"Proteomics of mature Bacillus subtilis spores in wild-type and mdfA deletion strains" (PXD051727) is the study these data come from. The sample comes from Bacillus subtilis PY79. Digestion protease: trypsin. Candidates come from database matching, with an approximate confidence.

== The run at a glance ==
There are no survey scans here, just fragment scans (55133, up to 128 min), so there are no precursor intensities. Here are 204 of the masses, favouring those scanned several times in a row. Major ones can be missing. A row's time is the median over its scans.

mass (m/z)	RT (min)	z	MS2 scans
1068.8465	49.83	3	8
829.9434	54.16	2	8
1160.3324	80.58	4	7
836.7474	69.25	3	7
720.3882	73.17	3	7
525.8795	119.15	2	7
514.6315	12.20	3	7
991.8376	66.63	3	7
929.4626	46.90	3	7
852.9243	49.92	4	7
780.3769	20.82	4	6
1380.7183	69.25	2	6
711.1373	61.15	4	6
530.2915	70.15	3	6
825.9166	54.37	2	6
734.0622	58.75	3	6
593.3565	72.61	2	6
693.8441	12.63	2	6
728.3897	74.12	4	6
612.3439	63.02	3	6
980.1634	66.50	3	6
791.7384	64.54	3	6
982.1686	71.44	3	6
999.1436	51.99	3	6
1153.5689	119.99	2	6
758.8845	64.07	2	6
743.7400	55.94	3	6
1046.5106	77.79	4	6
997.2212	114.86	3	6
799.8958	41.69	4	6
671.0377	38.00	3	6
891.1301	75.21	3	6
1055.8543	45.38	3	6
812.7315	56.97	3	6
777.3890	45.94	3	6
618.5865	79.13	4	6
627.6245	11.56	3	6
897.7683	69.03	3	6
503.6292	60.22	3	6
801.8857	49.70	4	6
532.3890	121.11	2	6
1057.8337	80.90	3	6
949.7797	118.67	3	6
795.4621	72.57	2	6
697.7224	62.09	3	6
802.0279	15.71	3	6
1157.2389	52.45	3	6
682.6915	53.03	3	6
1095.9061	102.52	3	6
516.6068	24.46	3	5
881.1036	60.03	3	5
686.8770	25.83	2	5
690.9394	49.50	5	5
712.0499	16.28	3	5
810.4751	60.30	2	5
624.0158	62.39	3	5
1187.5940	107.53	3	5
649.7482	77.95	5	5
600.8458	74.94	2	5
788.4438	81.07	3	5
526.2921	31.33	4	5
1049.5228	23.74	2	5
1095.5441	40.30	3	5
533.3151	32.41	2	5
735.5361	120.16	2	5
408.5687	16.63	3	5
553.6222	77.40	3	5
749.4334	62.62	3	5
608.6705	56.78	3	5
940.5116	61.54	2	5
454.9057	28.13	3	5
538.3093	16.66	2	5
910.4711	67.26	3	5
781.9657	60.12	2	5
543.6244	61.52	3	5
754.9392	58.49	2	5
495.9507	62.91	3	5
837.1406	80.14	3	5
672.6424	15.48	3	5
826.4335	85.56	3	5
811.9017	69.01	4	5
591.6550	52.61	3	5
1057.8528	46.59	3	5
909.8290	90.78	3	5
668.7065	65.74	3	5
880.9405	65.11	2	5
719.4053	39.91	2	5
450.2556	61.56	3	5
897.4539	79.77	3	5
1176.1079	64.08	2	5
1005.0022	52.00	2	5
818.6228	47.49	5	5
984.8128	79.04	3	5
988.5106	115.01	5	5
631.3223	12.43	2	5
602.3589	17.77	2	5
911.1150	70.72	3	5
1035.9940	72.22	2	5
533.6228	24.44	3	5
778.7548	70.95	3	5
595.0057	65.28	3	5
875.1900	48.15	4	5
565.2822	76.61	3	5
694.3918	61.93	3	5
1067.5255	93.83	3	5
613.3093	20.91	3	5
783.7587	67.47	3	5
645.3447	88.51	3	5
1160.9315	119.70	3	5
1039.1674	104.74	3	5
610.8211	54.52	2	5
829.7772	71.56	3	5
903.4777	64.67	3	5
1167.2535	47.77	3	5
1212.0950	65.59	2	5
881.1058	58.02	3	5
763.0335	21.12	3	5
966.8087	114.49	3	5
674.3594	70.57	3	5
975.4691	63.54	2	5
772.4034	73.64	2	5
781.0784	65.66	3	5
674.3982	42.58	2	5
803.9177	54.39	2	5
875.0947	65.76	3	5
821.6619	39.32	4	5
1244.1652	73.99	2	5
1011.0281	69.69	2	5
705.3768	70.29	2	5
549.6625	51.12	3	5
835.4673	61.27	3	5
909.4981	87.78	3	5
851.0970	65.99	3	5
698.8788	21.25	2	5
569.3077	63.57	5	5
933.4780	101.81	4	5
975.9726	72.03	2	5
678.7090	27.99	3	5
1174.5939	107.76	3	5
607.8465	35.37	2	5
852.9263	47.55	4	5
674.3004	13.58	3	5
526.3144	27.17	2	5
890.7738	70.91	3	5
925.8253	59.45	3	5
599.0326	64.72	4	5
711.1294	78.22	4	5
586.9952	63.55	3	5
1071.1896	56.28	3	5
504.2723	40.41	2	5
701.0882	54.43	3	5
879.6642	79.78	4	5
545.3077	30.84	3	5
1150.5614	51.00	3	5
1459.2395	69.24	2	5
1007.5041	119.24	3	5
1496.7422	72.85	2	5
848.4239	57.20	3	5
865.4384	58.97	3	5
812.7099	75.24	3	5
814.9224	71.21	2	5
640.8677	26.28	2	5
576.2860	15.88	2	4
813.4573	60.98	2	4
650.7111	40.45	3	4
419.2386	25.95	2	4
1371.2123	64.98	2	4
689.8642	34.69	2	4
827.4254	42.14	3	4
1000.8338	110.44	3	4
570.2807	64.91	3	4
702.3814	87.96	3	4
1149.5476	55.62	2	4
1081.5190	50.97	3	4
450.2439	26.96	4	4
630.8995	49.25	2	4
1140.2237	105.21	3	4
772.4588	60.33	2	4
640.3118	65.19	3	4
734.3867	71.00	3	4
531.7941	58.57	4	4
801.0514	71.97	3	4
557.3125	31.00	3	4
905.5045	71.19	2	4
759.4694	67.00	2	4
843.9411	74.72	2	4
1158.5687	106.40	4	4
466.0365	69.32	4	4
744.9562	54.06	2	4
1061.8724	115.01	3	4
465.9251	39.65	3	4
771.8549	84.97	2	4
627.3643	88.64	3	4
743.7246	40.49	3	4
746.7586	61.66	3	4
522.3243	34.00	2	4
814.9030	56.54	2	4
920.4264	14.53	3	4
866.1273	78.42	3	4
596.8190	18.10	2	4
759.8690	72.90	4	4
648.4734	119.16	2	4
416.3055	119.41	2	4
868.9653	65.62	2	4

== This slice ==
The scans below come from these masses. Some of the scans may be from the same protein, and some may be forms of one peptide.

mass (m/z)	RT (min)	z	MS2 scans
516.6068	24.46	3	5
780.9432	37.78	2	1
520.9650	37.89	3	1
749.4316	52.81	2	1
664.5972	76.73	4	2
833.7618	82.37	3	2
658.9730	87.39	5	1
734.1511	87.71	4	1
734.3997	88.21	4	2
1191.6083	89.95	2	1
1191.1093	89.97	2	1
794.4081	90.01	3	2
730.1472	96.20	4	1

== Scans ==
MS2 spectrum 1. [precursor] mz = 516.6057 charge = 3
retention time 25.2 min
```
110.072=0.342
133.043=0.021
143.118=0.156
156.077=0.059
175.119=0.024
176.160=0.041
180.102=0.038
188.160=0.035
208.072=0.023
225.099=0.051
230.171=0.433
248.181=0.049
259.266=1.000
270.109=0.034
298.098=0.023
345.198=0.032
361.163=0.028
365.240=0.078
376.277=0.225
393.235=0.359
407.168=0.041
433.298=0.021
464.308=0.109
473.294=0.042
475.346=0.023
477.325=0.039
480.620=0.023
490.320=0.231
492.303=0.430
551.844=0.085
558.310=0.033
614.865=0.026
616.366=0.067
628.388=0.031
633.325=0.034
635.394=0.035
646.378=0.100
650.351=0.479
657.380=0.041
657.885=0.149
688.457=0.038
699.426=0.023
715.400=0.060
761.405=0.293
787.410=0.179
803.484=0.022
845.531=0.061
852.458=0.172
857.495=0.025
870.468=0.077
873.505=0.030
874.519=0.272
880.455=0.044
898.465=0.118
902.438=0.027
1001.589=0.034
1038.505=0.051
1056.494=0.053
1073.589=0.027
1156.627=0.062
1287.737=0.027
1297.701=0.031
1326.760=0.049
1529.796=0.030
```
What each peak is:
y1: 376.277
y2: 490.320
y3: 650.351
y4: 787.410
y5: 902.438
b1: 393.235
b2: 492.303
b4: 646.378
b5: 761.405
b6: 898.465
y2-NH3: 473.294
y3-NH3: 633.325
b6-H2O: 880.455
a1: 365.240
a2: 464.308
a6: 870.468
internal PGN[Deamidated]: 270.109
internal HC[Carbamidomethyl]: 298.098
internal PGN[Deamidated]H: 407.168
imm(H): 110.072
imm(C(cam)): 133.043
intact tag: 230.171
Proposed sequence: [TMT6plex]-YVPGN[Deamidated]HC[Carbamidomethyl]NK[TMT6plex], 0.99
Source protein: Bis(5'-nucleosyl)-tetraphosphatase PrpE [asymmetrical] (prpE, O31614)

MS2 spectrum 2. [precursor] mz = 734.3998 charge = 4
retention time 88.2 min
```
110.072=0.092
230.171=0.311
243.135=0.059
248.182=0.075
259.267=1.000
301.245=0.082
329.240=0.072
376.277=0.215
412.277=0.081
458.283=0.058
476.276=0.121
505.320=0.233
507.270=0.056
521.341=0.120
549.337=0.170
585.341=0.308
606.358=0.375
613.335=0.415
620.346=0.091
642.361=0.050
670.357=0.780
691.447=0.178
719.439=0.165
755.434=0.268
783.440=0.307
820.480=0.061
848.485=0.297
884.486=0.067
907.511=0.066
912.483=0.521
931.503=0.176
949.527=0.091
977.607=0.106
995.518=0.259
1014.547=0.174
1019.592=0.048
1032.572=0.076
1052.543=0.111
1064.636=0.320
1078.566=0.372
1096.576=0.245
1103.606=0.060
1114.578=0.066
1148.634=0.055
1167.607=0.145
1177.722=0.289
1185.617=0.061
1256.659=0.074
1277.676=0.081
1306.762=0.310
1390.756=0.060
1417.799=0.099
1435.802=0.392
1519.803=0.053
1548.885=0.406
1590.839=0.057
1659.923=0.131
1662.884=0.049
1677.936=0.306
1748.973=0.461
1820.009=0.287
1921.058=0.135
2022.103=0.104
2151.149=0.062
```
What each peak is:
y1: 376.277
y2: 505.320
y3: 620.346
y4: 977.607
y5: 1064.636
y6: 1177.722
y7: 1306.762
y8: 1435.802
y9: 1548.885
y10: 1677.936
y11: 1748.973
y12: 1820.009
y13: 1921.058
y14: 2022.103
y15: 2151.149
b1: 329.240
b2: 476.276
b3: 613.335
b4: 670.357
b5: 783.440
b6: 912.483
b7++: 507.270
b8: 1114.578
b9: 1185.617
b10: 1256.659
y8-H2O: 1417.799
y10-H2O: 1659.923
b2-CH4SO: 412.277
b3-CH4SO: 549.337
b4-CH4SO: 606.358
b5-CH4SO: 719.439
b6-CH4SO: 848.485
b7-CH4SO: 949.527
b7-H2O: 995.518
b8-H2O: 1096.576
b9-H2O: 1167.607
a1: 301.245
a3: 585.341
a4: 642.361
a6: 884.486
internal LE: 243.135
imm(H): 110.072
intact tag: 230.171
Proposed sequence: [TMT6plex]-VM[Oxidation]HGLETTAAELEELSK[TMT6plex]DEK[TMT6plex] picked at isotope +1, 0.99
Source protein: Bis(5'-nucleosyl)-tetraphosphatase PrpE [asymmetrical] (prpE, O31614)

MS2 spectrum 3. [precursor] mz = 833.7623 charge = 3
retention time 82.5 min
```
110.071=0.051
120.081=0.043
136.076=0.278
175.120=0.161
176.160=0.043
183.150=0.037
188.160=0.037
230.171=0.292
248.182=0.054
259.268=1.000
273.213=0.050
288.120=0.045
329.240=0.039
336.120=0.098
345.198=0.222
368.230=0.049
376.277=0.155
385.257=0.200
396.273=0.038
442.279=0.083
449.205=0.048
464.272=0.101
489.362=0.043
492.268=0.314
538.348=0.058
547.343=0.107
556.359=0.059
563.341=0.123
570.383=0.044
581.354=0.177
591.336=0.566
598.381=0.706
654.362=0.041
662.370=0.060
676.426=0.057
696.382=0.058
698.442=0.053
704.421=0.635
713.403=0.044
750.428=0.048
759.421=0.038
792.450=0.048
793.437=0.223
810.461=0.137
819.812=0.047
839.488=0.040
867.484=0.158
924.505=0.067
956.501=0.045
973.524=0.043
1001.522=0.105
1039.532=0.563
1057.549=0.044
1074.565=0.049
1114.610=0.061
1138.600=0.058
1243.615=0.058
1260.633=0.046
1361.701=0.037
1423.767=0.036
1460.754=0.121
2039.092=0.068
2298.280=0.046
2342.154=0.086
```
What each peak is:
y1: 175.120
y3: 385.257
y5: 598.381
y6: 713.403
y7: 810.461
y8: 973.524
y9: 1074.565
y11: 1260.633
y13: 1460.754
b1: 345.198
b2: 492.268
b3: 591.336
b4: 704.421
b5: 867.484
b6: 924.505
b7: 1039.532
b8: 1138.600
y3-NH3: 368.230
y5-NH3: 581.354
y6-NH3: 696.382
y7-H2O: 792.450
y7-NH3: 793.437
y8-NH3: 956.501
y9-NH3: 1057.549
y11-NH3: 1243.615
a2: 464.272
a3: 563.341
a4: 676.426
a5: 839.488
internal TGE: 288.120
internal YGD: 336.120
internal LYGD: 449.205
imm(F): 120.081
imm(Y): 136.076
intact tag: 230.171
Proposed sequence: [TMT6plex]-DFVLYGDVTGETYPDGRPIR, 0.99
Source protein: Bis(5'-nucleosyl)-tetraphosphatase PrpE [asymmetrical] (prpE, O31614)

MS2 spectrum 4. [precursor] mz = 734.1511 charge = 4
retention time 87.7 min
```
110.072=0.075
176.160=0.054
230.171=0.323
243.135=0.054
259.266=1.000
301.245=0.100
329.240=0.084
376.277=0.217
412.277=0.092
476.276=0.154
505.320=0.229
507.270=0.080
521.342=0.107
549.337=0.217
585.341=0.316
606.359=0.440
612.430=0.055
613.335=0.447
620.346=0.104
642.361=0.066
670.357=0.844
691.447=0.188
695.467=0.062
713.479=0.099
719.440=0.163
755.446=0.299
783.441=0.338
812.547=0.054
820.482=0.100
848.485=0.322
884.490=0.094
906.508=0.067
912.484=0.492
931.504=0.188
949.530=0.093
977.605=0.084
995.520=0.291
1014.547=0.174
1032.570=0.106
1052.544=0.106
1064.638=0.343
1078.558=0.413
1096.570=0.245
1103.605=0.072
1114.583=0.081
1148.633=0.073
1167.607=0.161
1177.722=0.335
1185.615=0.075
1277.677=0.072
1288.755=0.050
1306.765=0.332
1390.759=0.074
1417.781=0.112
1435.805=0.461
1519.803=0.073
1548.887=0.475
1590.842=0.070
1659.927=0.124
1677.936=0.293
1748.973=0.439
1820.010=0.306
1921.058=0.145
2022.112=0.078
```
What each peak is:
y1: 376.277
y2: 505.320
y3: 620.346
y4: 977.605
y5: 1064.638
y6: 1177.722
y7: 1306.765
y8: 1435.805
y9: 1548.887
y10: 1677.936
y11: 1748.973
y12: 1820.010
y13: 1921.058
y14: 2022.112
b1: 329.240
b2: 476.276
b3: 613.335
b4: 670.357
b5: 783.441
b6: 912.484
b7++: 507.270
b8: 1114.583
b9: 1185.615
y7-H2O: 1288.755
y10-H2O: 1659.927
b2-CH4SO: 412.277
b3-CH4SO: 549.337
b4-CH4SO: 606.359
b5-CH4SO: 719.440
b6-CH4SO: 848.485
b7-CH4SO: 949.530
b7-H2O: 995.520
b8-H2O: 1096.570
b9-H2O: 1167.607
a1: 301.245
a3: 585.341
a4: 642.361
a5: 755.446
a6: 884.490
internal LE: 243.135
imm(H): 110.072
intact tag: 230.171
Proposed sequence: [TMT6plex]-VM[Oxidation]HGLETTAAELEELSK[TMT6plex]DEK[TMT6plex], 0.99
Source protein: Bis(5'-nucleosyl)-tetraphosphatase PrpE [asymmetrical] (prpE, O31614)

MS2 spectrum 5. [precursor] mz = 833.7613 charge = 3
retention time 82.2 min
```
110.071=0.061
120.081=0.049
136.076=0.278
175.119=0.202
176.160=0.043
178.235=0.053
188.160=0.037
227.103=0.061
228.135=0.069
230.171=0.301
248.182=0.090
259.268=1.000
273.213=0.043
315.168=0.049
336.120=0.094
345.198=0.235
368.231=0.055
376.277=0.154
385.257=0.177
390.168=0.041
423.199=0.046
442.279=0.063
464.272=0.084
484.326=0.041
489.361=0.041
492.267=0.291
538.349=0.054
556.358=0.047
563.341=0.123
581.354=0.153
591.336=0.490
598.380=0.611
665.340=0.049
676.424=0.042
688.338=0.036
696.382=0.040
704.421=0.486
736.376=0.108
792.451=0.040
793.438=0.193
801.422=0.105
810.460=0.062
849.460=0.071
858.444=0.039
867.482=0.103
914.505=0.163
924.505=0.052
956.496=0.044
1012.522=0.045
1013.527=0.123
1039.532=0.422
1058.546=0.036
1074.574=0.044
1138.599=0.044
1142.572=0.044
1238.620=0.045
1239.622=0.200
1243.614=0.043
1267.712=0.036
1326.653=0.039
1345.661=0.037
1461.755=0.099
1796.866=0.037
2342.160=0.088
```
Same precursor as scan 3 and at about the same time. Shared peaks include scan 3's b6, b7, b8, y1, y3, y5, y7 and y9.
What each peak is:
y1: 175.119
y3: 385.257
y5: 598.380
y7: 810.460
y9: 1074.574
b1: 345.198
b2: 492.267
b3: 591.336
b4: 704.421
b5: 867.482
b6: 924.505
b7: 1039.532
b8: 1138.599
y3-NH3: 368.231
y5-NH3: 581.354
y6-NH3: 696.382
y7-H2O: 792.451
y7-NH3: 793.438
y8-NH3: 956.496
y11-NH3: 1243.614
a2: 464.272
a3: 563.341
a4: 676.424
internal YGD: 336.120
imm(F): 120.081
imm(Y): 136.076
intact tag: 230.171
Proposed sequence: [TMT6plex]-DFVLYGDVTGETYPDGRPIR, 0.99
Source protein: Bis(5'-nucleosyl)-tetraphosphatase PrpE [asymmetrical] (prpE, O31614)

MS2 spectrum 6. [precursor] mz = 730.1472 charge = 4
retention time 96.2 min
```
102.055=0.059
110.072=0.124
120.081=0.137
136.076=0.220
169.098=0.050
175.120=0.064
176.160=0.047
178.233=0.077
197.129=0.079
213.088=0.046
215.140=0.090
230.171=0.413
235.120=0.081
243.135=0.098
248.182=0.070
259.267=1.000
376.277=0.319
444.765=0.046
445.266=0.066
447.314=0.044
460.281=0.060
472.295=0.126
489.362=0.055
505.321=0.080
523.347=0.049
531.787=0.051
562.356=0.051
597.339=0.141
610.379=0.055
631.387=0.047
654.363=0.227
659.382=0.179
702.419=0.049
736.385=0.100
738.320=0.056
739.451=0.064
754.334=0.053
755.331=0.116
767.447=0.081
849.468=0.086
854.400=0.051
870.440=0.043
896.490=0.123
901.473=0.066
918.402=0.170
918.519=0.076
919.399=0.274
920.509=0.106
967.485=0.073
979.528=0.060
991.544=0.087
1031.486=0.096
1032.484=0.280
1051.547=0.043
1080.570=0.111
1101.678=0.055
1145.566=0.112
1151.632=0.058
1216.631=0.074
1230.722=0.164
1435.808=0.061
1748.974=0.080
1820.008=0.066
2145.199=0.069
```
Against scan 4, this peptide measures about 16.02 Da lighter. The peaks in common include that scan's y1, y2, y8, y11 and y12.
What each peak is:
y1: 376.277
y2: 505.321
y8: 1435.808
y11: 1748.974
y12: 1820.008
b2: 460.281
b3: 597.339
b4: 654.363
b5: 767.447
b6: 896.490
b7-H2O: 979.528
b8-H2O: 1080.570
a5: 739.451
imm(E): 102.055
imm(H): 110.072
intact tag: 230.171
Proposed sequence: [TMT6plex]-VMHGLETTAAELEELSK[TMT6plex]DEK[TMT6plex], 0.99
Source protein: Bis(5'-nucleosyl)-tetraphosphatase PrpE [asymmetrical] (prpE, O31614)

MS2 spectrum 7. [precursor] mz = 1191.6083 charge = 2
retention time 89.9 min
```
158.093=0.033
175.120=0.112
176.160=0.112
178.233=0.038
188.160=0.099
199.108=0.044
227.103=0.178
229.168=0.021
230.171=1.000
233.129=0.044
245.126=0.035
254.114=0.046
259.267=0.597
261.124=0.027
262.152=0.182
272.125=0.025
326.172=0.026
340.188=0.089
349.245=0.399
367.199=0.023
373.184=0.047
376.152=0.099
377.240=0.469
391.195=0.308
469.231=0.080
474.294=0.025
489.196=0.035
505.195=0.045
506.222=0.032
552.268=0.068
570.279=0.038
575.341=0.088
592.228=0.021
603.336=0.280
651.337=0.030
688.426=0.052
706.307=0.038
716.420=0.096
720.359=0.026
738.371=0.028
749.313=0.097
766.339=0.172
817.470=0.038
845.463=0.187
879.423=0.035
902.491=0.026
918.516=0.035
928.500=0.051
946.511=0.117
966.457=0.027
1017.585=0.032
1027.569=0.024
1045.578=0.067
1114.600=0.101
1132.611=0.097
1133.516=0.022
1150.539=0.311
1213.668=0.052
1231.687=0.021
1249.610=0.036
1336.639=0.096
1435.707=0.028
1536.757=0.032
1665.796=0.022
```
What each peak is:
y1: 175.120
y2: 262.152
y3: 391.195
y4: 506.222
y6: 766.339
y7: 879.423
y8: 966.457
y10: 1150.539
y11: 1249.610
y12: 1336.639
y13: 1435.707
y14: 1536.757
y15: 1665.796
b1: 377.240
b2: 474.294
b3: 603.336
b4: 716.420
b5: 845.463
b6: 946.511
b7: 1045.578
b8: 1132.611
b9: 1231.687
y1-NH3: 158.093
y2-NH3: 245.126
y3-H2O: 373.184
y4-NH3: 489.196
y6-NH3: 749.313
y10-NH3: 1133.516
b6-H2O: 928.500
b7-H2O: 1027.569
b8-H2O: 1114.600
b9-H2O: 1213.668
a1: 349.245
a3: 575.341
a4: 688.426
a5: 817.470
a6: 918.516
a7: 1017.585
internal PE-CO: 199.108
internal PE: 227.103
internal PY-CO: 233.129
internal PSS-H2O: 254.114
internal PY: 261.124
internal PSS: 272.125
internal PEI: 340.188
internal PYD: 376.152
internal PEIE: 469.231
internal PYDE: 505.195
internal PEIET: 570.279
internal PYDES: 592.228
intact tag: 230.171
Proposed sequence: [TMT6plex]-FPEIETVSVPSSLPYDESR picked at isotope +1, 0.99
Source protein: Bis(5'-nucleosyl)-tetraphosphatase PrpE [asymmetrical] (prpE, O31614)

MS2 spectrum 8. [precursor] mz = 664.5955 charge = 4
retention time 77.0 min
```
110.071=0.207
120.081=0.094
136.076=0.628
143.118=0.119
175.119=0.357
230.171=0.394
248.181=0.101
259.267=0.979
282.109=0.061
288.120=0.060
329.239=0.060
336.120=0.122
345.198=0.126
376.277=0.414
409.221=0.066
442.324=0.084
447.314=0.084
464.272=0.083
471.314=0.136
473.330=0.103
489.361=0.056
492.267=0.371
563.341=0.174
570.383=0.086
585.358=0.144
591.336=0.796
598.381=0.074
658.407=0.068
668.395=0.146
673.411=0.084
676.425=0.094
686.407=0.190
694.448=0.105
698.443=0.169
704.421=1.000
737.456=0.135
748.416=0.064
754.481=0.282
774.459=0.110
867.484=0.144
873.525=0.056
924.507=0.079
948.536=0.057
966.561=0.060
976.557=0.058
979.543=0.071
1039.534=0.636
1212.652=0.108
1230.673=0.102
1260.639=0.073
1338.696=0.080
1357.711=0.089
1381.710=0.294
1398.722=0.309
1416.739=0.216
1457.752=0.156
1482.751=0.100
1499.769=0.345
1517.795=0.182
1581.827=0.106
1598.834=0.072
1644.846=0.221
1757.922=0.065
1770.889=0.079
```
Compared with scan 3, this peptide measures about 156.09 Da heavier. Shared peaks include that scan's b1, b2, b3, b4, b5, b6, b7 and y1. Moved by the same mass: scan 3's y5 to 754.481 (y6 here), y7 to 966.561 (y8 here), y9 to 1230.673 (y10 here), y11 to 1416.739 (y12 here).
What each peak is:
y1: 175.119
y6: 754.481
y8: 966.561
y10: 1230.673
y12: 1416.739
y13: 1517.795
b1: 345.198
b2: 492.267
b3: 591.336
b4: 704.421
b5: 867.484
b6: 924.507
b7: 1039.534
y6-NH3: 737.456
y12-H2O: 1398.722
y13-H2O: 1499.769
y14-H2O: 1598.834
y16-H2O: 1770.889
b4-H2O: 686.407
a2: 464.272
a3: 563.341
a4: 676.425
internal TGE: 288.120
internal YGD: 336.120
imm(F): 120.081
imm(Y): 136.076
intact tag: 230.171
Proposed sequence: [TMT6plex]-DFVLYGDVTGETYPDGRPIRR, 0.90
Source protein: Bis(5'-nucleosyl)-tetraphosphatase PrpE [asymmetrical] (prpE, O31614)

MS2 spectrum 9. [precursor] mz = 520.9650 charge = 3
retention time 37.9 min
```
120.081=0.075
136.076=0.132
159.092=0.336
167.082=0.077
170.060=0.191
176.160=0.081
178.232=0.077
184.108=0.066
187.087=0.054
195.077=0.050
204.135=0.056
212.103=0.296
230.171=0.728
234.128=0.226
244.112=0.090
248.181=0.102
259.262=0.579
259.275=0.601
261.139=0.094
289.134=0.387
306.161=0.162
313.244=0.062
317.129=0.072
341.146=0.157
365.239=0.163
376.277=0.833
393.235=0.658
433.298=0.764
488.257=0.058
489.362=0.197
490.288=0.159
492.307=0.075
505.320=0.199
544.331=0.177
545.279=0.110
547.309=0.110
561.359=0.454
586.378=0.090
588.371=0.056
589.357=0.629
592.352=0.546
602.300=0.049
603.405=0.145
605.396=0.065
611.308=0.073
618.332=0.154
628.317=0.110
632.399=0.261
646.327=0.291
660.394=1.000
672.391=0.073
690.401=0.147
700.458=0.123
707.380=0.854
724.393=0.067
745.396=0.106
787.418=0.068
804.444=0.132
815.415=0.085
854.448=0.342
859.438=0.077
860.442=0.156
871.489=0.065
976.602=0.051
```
What each peak is:
y1: 376.277
y2: 433.298
y3: 561.359
y4: 690.401
y5: 804.444
b1: 393.235
b2: 490.288
b3: 589.357
b4: 660.394
b6: 871.489
y3-NH3: 544.331
y4-H2O: 672.391
y5-NH3: 787.418
a1: 365.239
a4: 632.399
internal PNE: 341.146
imm(Y): 136.076
intact tag: 230.171
Proposed sequence: [TMT6plex]-YPVAPNEQGK[TMT6plex], 0.99
Source protein: Putative L-amino-acid oxidase YobN (yobN, O34363)
Another precursor seems to contribute: [TMT6plex]-EEGTVNPNLK[TMT6plex]/3 at m/z 520.30, with b2 488.257, y2 489.362, b3 545.279, y3 603.405, b4 646.327, y4 700.458, b5 745.396, b6 859.438

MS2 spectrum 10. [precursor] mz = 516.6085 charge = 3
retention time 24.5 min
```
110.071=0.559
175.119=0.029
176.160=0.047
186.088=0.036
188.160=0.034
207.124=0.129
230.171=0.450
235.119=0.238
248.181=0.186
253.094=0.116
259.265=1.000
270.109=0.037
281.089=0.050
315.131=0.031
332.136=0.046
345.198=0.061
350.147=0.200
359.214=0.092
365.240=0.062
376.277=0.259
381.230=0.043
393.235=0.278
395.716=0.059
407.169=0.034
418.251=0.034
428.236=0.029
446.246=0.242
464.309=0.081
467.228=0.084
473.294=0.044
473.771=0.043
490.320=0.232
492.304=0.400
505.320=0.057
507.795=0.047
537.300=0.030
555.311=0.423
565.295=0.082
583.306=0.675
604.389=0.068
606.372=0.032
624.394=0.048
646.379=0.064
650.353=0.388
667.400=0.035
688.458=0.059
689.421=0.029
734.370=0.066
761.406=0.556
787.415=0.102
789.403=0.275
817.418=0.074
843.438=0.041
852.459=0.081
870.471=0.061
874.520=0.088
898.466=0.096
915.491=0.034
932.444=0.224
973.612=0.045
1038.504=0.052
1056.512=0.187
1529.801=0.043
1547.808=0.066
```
The same precursor as scan 1. Shared peaks include that scan's b2, b4, b5, b6, y1, y2, y3 and y4.
What each peak is:
y1: 376.277
y2: 490.320
y3: 650.353
y4: 787.415
y7: 1056.512
b1: 393.235
b2: 492.304
b4: 646.379
b5: 761.406
b6: 898.466
y2-NH3: 473.294
a1: 365.240
a2: 464.309
a6: 870.471
prec: 1547.808
internal PGN[Deamidated]: 270.109
internal PGN[Deamidated]H: 407.169
imm(H): 110.071
intact tag: 230.171
Proposed sequence: [TMT6plex]-YVPGN[Deamidated]HC[Carbamidomethyl]NK[TMT6plex], 0.99
Source protein: Bis(5'-nucleosyl)-tetraphosphatase PrpE [asymmetrical] (prpE, O31614)

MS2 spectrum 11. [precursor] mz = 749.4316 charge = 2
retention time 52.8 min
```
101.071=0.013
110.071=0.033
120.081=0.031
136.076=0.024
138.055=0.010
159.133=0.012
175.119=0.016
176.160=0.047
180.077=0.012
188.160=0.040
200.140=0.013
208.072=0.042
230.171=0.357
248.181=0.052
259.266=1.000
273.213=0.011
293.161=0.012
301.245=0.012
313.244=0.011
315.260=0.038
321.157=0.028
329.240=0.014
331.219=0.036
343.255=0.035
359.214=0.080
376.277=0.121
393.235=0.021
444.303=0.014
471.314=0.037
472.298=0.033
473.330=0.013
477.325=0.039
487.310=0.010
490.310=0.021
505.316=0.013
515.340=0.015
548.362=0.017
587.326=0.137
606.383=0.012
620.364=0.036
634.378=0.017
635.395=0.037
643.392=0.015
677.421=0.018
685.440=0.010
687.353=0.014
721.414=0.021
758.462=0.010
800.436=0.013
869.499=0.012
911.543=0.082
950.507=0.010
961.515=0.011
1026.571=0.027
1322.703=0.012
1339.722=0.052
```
What each peak is:
y1: 376.277
y2: 477.325
y3: 548.362
y4: 635.395
y6: 911.543
y7: 1026.571
b1: 359.214
b2: 472.298
b3: 587.326
b6: 950.507
a1: 331.219
a2: 444.303
imm(Y): 136.076
intact tag: 230.171
Proposed sequence: [TMT6plex]-ELN[Deamidated]YISATK[TMT6plex], 0.99
Source protein: Putative L-amino-acid oxidase YobN (yobN, O34363)

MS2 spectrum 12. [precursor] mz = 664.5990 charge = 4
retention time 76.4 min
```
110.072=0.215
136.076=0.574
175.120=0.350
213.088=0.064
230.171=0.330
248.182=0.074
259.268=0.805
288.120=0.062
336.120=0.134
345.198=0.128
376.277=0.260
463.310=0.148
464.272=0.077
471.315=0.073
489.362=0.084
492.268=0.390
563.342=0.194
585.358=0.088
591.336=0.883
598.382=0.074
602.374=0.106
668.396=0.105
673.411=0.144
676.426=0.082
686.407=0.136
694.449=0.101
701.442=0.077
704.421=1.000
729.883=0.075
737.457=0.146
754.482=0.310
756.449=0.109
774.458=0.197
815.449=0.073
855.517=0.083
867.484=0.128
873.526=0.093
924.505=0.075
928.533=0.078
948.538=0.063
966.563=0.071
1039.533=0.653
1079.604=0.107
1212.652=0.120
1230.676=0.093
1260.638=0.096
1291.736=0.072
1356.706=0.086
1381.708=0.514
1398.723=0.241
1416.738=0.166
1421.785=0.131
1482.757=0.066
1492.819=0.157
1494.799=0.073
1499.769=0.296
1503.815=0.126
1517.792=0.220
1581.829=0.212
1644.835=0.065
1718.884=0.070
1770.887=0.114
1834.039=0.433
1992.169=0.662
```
The same precursor as scan 8. Shared peaks include scan 8's b6, b7, y1, y6, y8, y10, y12 and y13.
What each peak is:
y1: 175.120
y6: 754.482
y8: 966.563
y10: 1230.676
y12: 1416.738
y13: 1517.792
b1: 345.198
b2: 492.268
b3: 591.336
b4: 704.421
b5: 867.484
b6: 924.505
b7: 1039.533
y6-NH3: 737.457
y12-H2O: 1398.723
y13-H2O: 1499.769
y16-H2O: 1770.887
b4-H2O: 686.407
a2: 464.272
a3: 563.342
a4: 676.426
internal PD: 213.088
internal TGE: 288.120
internal YGD: 336.120
imm(Y): 136.076
intact tag: 230.171
Proposed sequence: [TMT6plex]-DFVLYGDVTGETYPDGRPIRR, 0.98
Source protein: Bis(5'-nucleosyl)-tetraphosphatase PrpE [asymmetrical] (prpE, O31614)

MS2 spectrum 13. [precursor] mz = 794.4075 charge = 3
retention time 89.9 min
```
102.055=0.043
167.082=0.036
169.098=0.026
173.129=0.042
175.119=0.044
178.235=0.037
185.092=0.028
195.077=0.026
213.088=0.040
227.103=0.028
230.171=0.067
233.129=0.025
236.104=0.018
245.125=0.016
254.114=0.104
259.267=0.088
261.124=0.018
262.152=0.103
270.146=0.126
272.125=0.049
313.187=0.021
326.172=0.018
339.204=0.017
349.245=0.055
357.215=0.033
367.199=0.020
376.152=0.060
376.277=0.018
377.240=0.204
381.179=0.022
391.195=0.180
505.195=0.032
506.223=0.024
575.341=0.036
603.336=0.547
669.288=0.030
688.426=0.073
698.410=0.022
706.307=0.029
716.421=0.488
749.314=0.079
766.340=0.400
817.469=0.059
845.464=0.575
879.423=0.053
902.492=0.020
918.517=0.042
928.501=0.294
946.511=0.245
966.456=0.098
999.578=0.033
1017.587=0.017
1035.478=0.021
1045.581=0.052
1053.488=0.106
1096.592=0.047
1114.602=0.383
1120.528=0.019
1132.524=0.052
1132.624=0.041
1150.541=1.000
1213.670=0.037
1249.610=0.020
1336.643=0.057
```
What each peak is:
y1: 175.119
y2: 262.152
y3: 391.195
y4: 506.223
y5: 669.288
y6: 766.340
y7: 879.423
y8: 966.456
y9: 1053.488
y10: 1150.541
y11: 1249.610
y12: 1336.643
b1: 377.240
b3: 603.336
b4: 716.421
b5: 845.464
b6: 946.511
b7: 1045.581
y2-NH3: 245.125
y6-NH3: 749.314
y9-H2O: 1035.478
y10-H2O: 1132.524
b4-H2O: 698.410
b6-H2O: 928.501
b8-H2O: 1114.602
b9-H2O: 1213.670
a1: 349.245
a3: 575.341
a4: 688.426
a5: 817.469
a6: 918.517
a7: 1017.587
internal PS-H2O: 167.082
internal PS: 185.092
internal PE: 227.103
internal PY-CO: 233.129
internal PSS-H2O: 254.114
internal PY: 261.124
internal PSS: 272.125
internal PYD: 376.152
internal PYDE: 505.195
imm(E): 102.055
intact tag: 230.171
Proposed sequence: [TMT6plex]-FPEIETVSVPSSLPYDESR, 0.99
Source protein: Bis(5'-nucleosyl)-tetraphosphatase PrpE [asymmetrical] (prpE, O31614)

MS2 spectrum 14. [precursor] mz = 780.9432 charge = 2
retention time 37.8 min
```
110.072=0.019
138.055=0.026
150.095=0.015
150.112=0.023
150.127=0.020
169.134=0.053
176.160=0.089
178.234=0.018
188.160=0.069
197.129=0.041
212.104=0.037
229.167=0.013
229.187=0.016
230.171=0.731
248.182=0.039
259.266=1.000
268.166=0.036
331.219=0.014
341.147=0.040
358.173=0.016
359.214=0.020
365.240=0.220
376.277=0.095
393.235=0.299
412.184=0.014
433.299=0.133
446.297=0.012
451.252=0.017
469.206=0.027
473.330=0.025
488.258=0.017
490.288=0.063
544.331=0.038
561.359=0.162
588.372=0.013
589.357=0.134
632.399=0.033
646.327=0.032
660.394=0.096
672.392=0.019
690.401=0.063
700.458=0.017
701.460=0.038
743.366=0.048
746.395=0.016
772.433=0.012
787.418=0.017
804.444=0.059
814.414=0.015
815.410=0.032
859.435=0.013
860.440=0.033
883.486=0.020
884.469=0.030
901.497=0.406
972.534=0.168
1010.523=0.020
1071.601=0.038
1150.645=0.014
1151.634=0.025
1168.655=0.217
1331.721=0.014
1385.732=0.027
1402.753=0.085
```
The same neutral mass as scan 9, at another charge and at about the same time. Recurring here: scan 9's b2, b3, b4, y1, y2, y3, y4 and y5.
What each peak is:
y1: 376.277
y2: 433.299
y3: 561.359
y4: 690.401
y5: 804.444
y6: 901.497
y6++: 451.252
y7: 972.534
y8: 1071.601
y9: 1168.655
b1: 393.235
b2: 490.288
b3: 589.357
b4: 660.394
y3-NH3: 544.331
y4-H2O: 672.392
y5-NH3: 787.418
y6-H2O: 883.486
y6-NH3: 884.469
y9-H2O: 1150.645
y9-NH3: 1151.634
a1: 365.240
a4: 632.399
prec-NH3++: 772.433
internal PV-CO: 169.134
internal PV: 197.129
internal PN: 212.104
internal PVA: 268.166
internal PNE: 341.147
internal APNE: 412.184
internal PNEQ: 469.206
intact tag: 230.171
Proposed sequence: [TMT6plex]-YPVAPNEQGK[TMT6plex], 0.99
Source protein: Putative L-amino-acid oxidase YobN (yobN, O34363)

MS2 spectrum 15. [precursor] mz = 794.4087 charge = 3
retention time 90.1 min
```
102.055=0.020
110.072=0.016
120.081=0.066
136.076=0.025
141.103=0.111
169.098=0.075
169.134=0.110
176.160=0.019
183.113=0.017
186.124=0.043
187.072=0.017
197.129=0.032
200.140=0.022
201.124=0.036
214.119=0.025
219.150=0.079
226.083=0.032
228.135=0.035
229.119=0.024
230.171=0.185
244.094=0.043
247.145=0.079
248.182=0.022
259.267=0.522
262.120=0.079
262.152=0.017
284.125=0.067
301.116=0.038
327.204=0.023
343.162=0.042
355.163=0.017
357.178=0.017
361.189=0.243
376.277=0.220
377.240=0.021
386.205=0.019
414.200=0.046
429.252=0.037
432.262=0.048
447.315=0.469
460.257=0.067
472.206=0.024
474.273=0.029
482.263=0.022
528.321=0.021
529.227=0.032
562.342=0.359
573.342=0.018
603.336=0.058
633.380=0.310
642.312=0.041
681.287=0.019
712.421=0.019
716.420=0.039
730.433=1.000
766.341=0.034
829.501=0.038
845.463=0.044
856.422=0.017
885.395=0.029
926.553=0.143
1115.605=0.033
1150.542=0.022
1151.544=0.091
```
Same precursor as scan 13 and at about the same time. Recurring here: scan 13's b1, b3, b4, b5, y2, y6 and y10.
What each peak is:
y2: 262.152
y6: 766.341
y10: 1150.542
b1: 377.240
b3: 603.336
b4: 716.420
b5: 845.463
imm(E): 102.055
imm(F): 120.081
imm(Y): 136.076
intact tag: 230.171
Proposed sequence: [TMT6plex]-FPEIETVSVPSSLPYDESR, 0.90
Source protein: Bis(5'-nucleosyl)-tetraphosphatase PrpE [asymmetrical] (prpE, O31614)

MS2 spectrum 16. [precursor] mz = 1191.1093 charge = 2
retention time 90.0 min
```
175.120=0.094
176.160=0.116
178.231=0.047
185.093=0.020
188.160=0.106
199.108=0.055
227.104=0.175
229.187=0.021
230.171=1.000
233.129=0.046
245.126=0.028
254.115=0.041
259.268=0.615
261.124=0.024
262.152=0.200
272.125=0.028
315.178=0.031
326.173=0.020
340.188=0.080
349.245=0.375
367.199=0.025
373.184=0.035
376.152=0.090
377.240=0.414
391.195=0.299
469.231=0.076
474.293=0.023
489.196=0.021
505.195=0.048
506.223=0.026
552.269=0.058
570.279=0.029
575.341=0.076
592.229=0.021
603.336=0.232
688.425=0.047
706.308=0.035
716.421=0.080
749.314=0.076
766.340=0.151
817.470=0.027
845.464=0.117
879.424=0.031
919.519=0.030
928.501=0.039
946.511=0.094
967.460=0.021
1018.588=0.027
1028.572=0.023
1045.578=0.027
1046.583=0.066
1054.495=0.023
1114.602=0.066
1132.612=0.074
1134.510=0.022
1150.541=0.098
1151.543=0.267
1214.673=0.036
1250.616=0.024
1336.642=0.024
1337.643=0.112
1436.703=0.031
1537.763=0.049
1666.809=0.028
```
The same neutral mass as scan 15, at another charge and at about the same time. The peaks in common include that scan's b1, b3, b4, b5, y2, y6 and y10.
What each peak is:
y1: 175.120
y2: 262.152
y3: 391.195
y4: 506.223
y6: 766.340
y7: 879.424
y10: 1150.541
y12: 1336.642
b1: 377.240
b2: 474.293
b3: 603.336
b4: 716.421
b5: 845.464
b6: 946.511
b7: 1045.578
b8: 1132.612
y2-NH3: 245.126
y3-H2O: 373.184
y4-NH3: 489.196
y6-NH3: 749.314
b6-H2O: 928.501
b8-H2O: 1114.602
a1: 349.245
a3: 575.341
a4: 688.425
a5: 817.470
internal PS: 185.093
internal PE-CO: 199.108
internal PE: 227.104
internal PY-CO: 233.129
internal PSS-H2O: 254.115
internal PY: 261.124
internal PSS: 272.125
internal PEI: 340.188
internal PYD: 376.152
internal PEIE: 469.231
internal PYDE: 505.195
internal PEIET: 570.279
internal PYDES: 592.229
intact tag: 230.171
Proposed sequence: [TMT6plex]-FPEIETVSVPSSLPYDESR, 0.99
Source protein: Bis(5'-nucleosyl)-tetraphosphatase PrpE [asymmetrical] (prpE, O31614)

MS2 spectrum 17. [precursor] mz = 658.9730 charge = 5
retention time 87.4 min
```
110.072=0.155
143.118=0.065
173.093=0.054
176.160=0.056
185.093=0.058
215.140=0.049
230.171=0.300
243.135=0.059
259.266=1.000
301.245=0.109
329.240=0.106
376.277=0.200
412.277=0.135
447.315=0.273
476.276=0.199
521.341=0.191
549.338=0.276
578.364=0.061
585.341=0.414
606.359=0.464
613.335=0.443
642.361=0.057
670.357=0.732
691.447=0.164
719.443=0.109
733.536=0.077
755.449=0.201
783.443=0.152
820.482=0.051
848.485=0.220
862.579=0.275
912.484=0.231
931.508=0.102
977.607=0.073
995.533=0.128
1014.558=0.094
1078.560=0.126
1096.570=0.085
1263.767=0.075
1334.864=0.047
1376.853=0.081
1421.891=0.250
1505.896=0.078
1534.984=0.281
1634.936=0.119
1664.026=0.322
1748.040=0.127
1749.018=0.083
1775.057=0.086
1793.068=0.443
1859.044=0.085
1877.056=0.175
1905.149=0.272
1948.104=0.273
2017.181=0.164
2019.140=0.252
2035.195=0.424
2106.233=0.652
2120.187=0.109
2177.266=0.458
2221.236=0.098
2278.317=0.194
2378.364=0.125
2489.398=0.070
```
Against scan 4, this peptide measures about 357.25 Da heavier. Recurring here: scan 4's b1, b2, b3, b4, b5, b6 and y1. Moved by the same mass: that scan's y2 to 862.579 (y3 here), y3 to 977.607 (y4 here), y4 to 1334.864 (y5 here), y5 to 1421.891 (y6 here), y6 to 1534.984 (y7 here).
What each peak is:
y1: 376.277
y2: 733.536
y3: 862.579
y4: 977.607
y5: 1334.864
y6: 1421.891
y7: 1534.984
y8: 1664.026
y9: 1793.068
y11: 2035.195
y12: 2106.233
y13: 2177.266
y14: 2278.317
b1: 329.240
b2: 476.276
b3: 613.335
b4: 670.357
b5: 783.443
b6: 912.484
y9-H2O: 1775.057
y11-H2O: 2017.181
b2-CH4SO: 412.277
b3-CH4SO: 549.338
b4-CH4SO: 606.359
b5-CH4SO: 719.443
b6-CH4SO: 848.485
b8-H2O: 1096.570
a1: 301.245
a3: 585.341
a4: 642.361
a5: 755.449
internal TA: 173.093
internal LE-CO: 215.140
internal LE: 243.135
imm(H): 110.072
intact tag: 230.171
Proposed sequence: [TMT6plex]-VM[Oxidation]HGLETTAAELEELSK[TMT6plex]DEK[TMT6plex]K[TMT6plex], 0.99
Source protein: Bis(5'-nucleosyl)-tetraphosphatase PrpE [asymmetrical] (prpE, O31614)

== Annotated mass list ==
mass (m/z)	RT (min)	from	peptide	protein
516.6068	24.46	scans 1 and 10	[TMT6plex]-YVPGN[Deamidated]HC[Carbamidomethyl]NK[TMT6plex]	prpE
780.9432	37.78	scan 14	[TMT6plex]-YPVAPNEQGK[TMT6plex]	yobN
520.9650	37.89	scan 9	[TMT6plex]-YPVAPNEQGK[TMT6plex]	yobN
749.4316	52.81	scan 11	[TMT6plex]-ELN[Deamidated]YISATK[TMT6plex]	yobN
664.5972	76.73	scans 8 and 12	[TMT6plex]-DFVLYGDVTGETYPDGRPIRR	prpE
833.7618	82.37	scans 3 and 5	[TMT6plex]-DFVLYGDVTGETYPDGRPIR	prpE
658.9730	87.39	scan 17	[TMT6plex]-VM[Oxidation]HGLETTAAELEELSK[TMT6plex]DEK[TMT6plex]K[TMT6plex]	prpE
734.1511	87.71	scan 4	[TMT6plex]-VM[Oxidation]HGLETTAAELEELSK[TMT6plex]DEK[TMT6plex]	prpE
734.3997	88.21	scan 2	[TMT6plex]-VM[Oxidation]HGLETTAAELEELSK[TMT6plex]DEK[TMT6plex] picked at isotope +1	prpE
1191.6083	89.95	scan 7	[TMT6plex]-FPEIETVSVPSSLPYDESR picked at isotope +1	prpE
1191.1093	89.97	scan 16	[TMT6plex]-FPEIETVSVPSSLPYDESR	prpE
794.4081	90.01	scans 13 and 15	[TMT6plex]-FPEIETVSVPSSLPYDESR	prpE
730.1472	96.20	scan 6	[TMT6plex]-VMHGLETTAAELEELSK[TMT6plex]DEK[TMT6plex]	prpE

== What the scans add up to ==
- Scans 1, 2, 3, 4, 5, 6, 7, 8, 10, 12, 13, 15, 16 and 17: 6 peptides of Bis(5'-nucleosyl)-tetraphosphatase PrpE [asymmetrical] (prpE, O31614). These scans cover residues 71-79, 91-111, 156-176 and 222-240 of its 244 residues.
- Scans 9, 11 and 14: 2 peptides of Putative L-amino-acid oxidase YobN (yobN, O34363). These scans cover residues 133-142 and 313-321 of its 478 residues.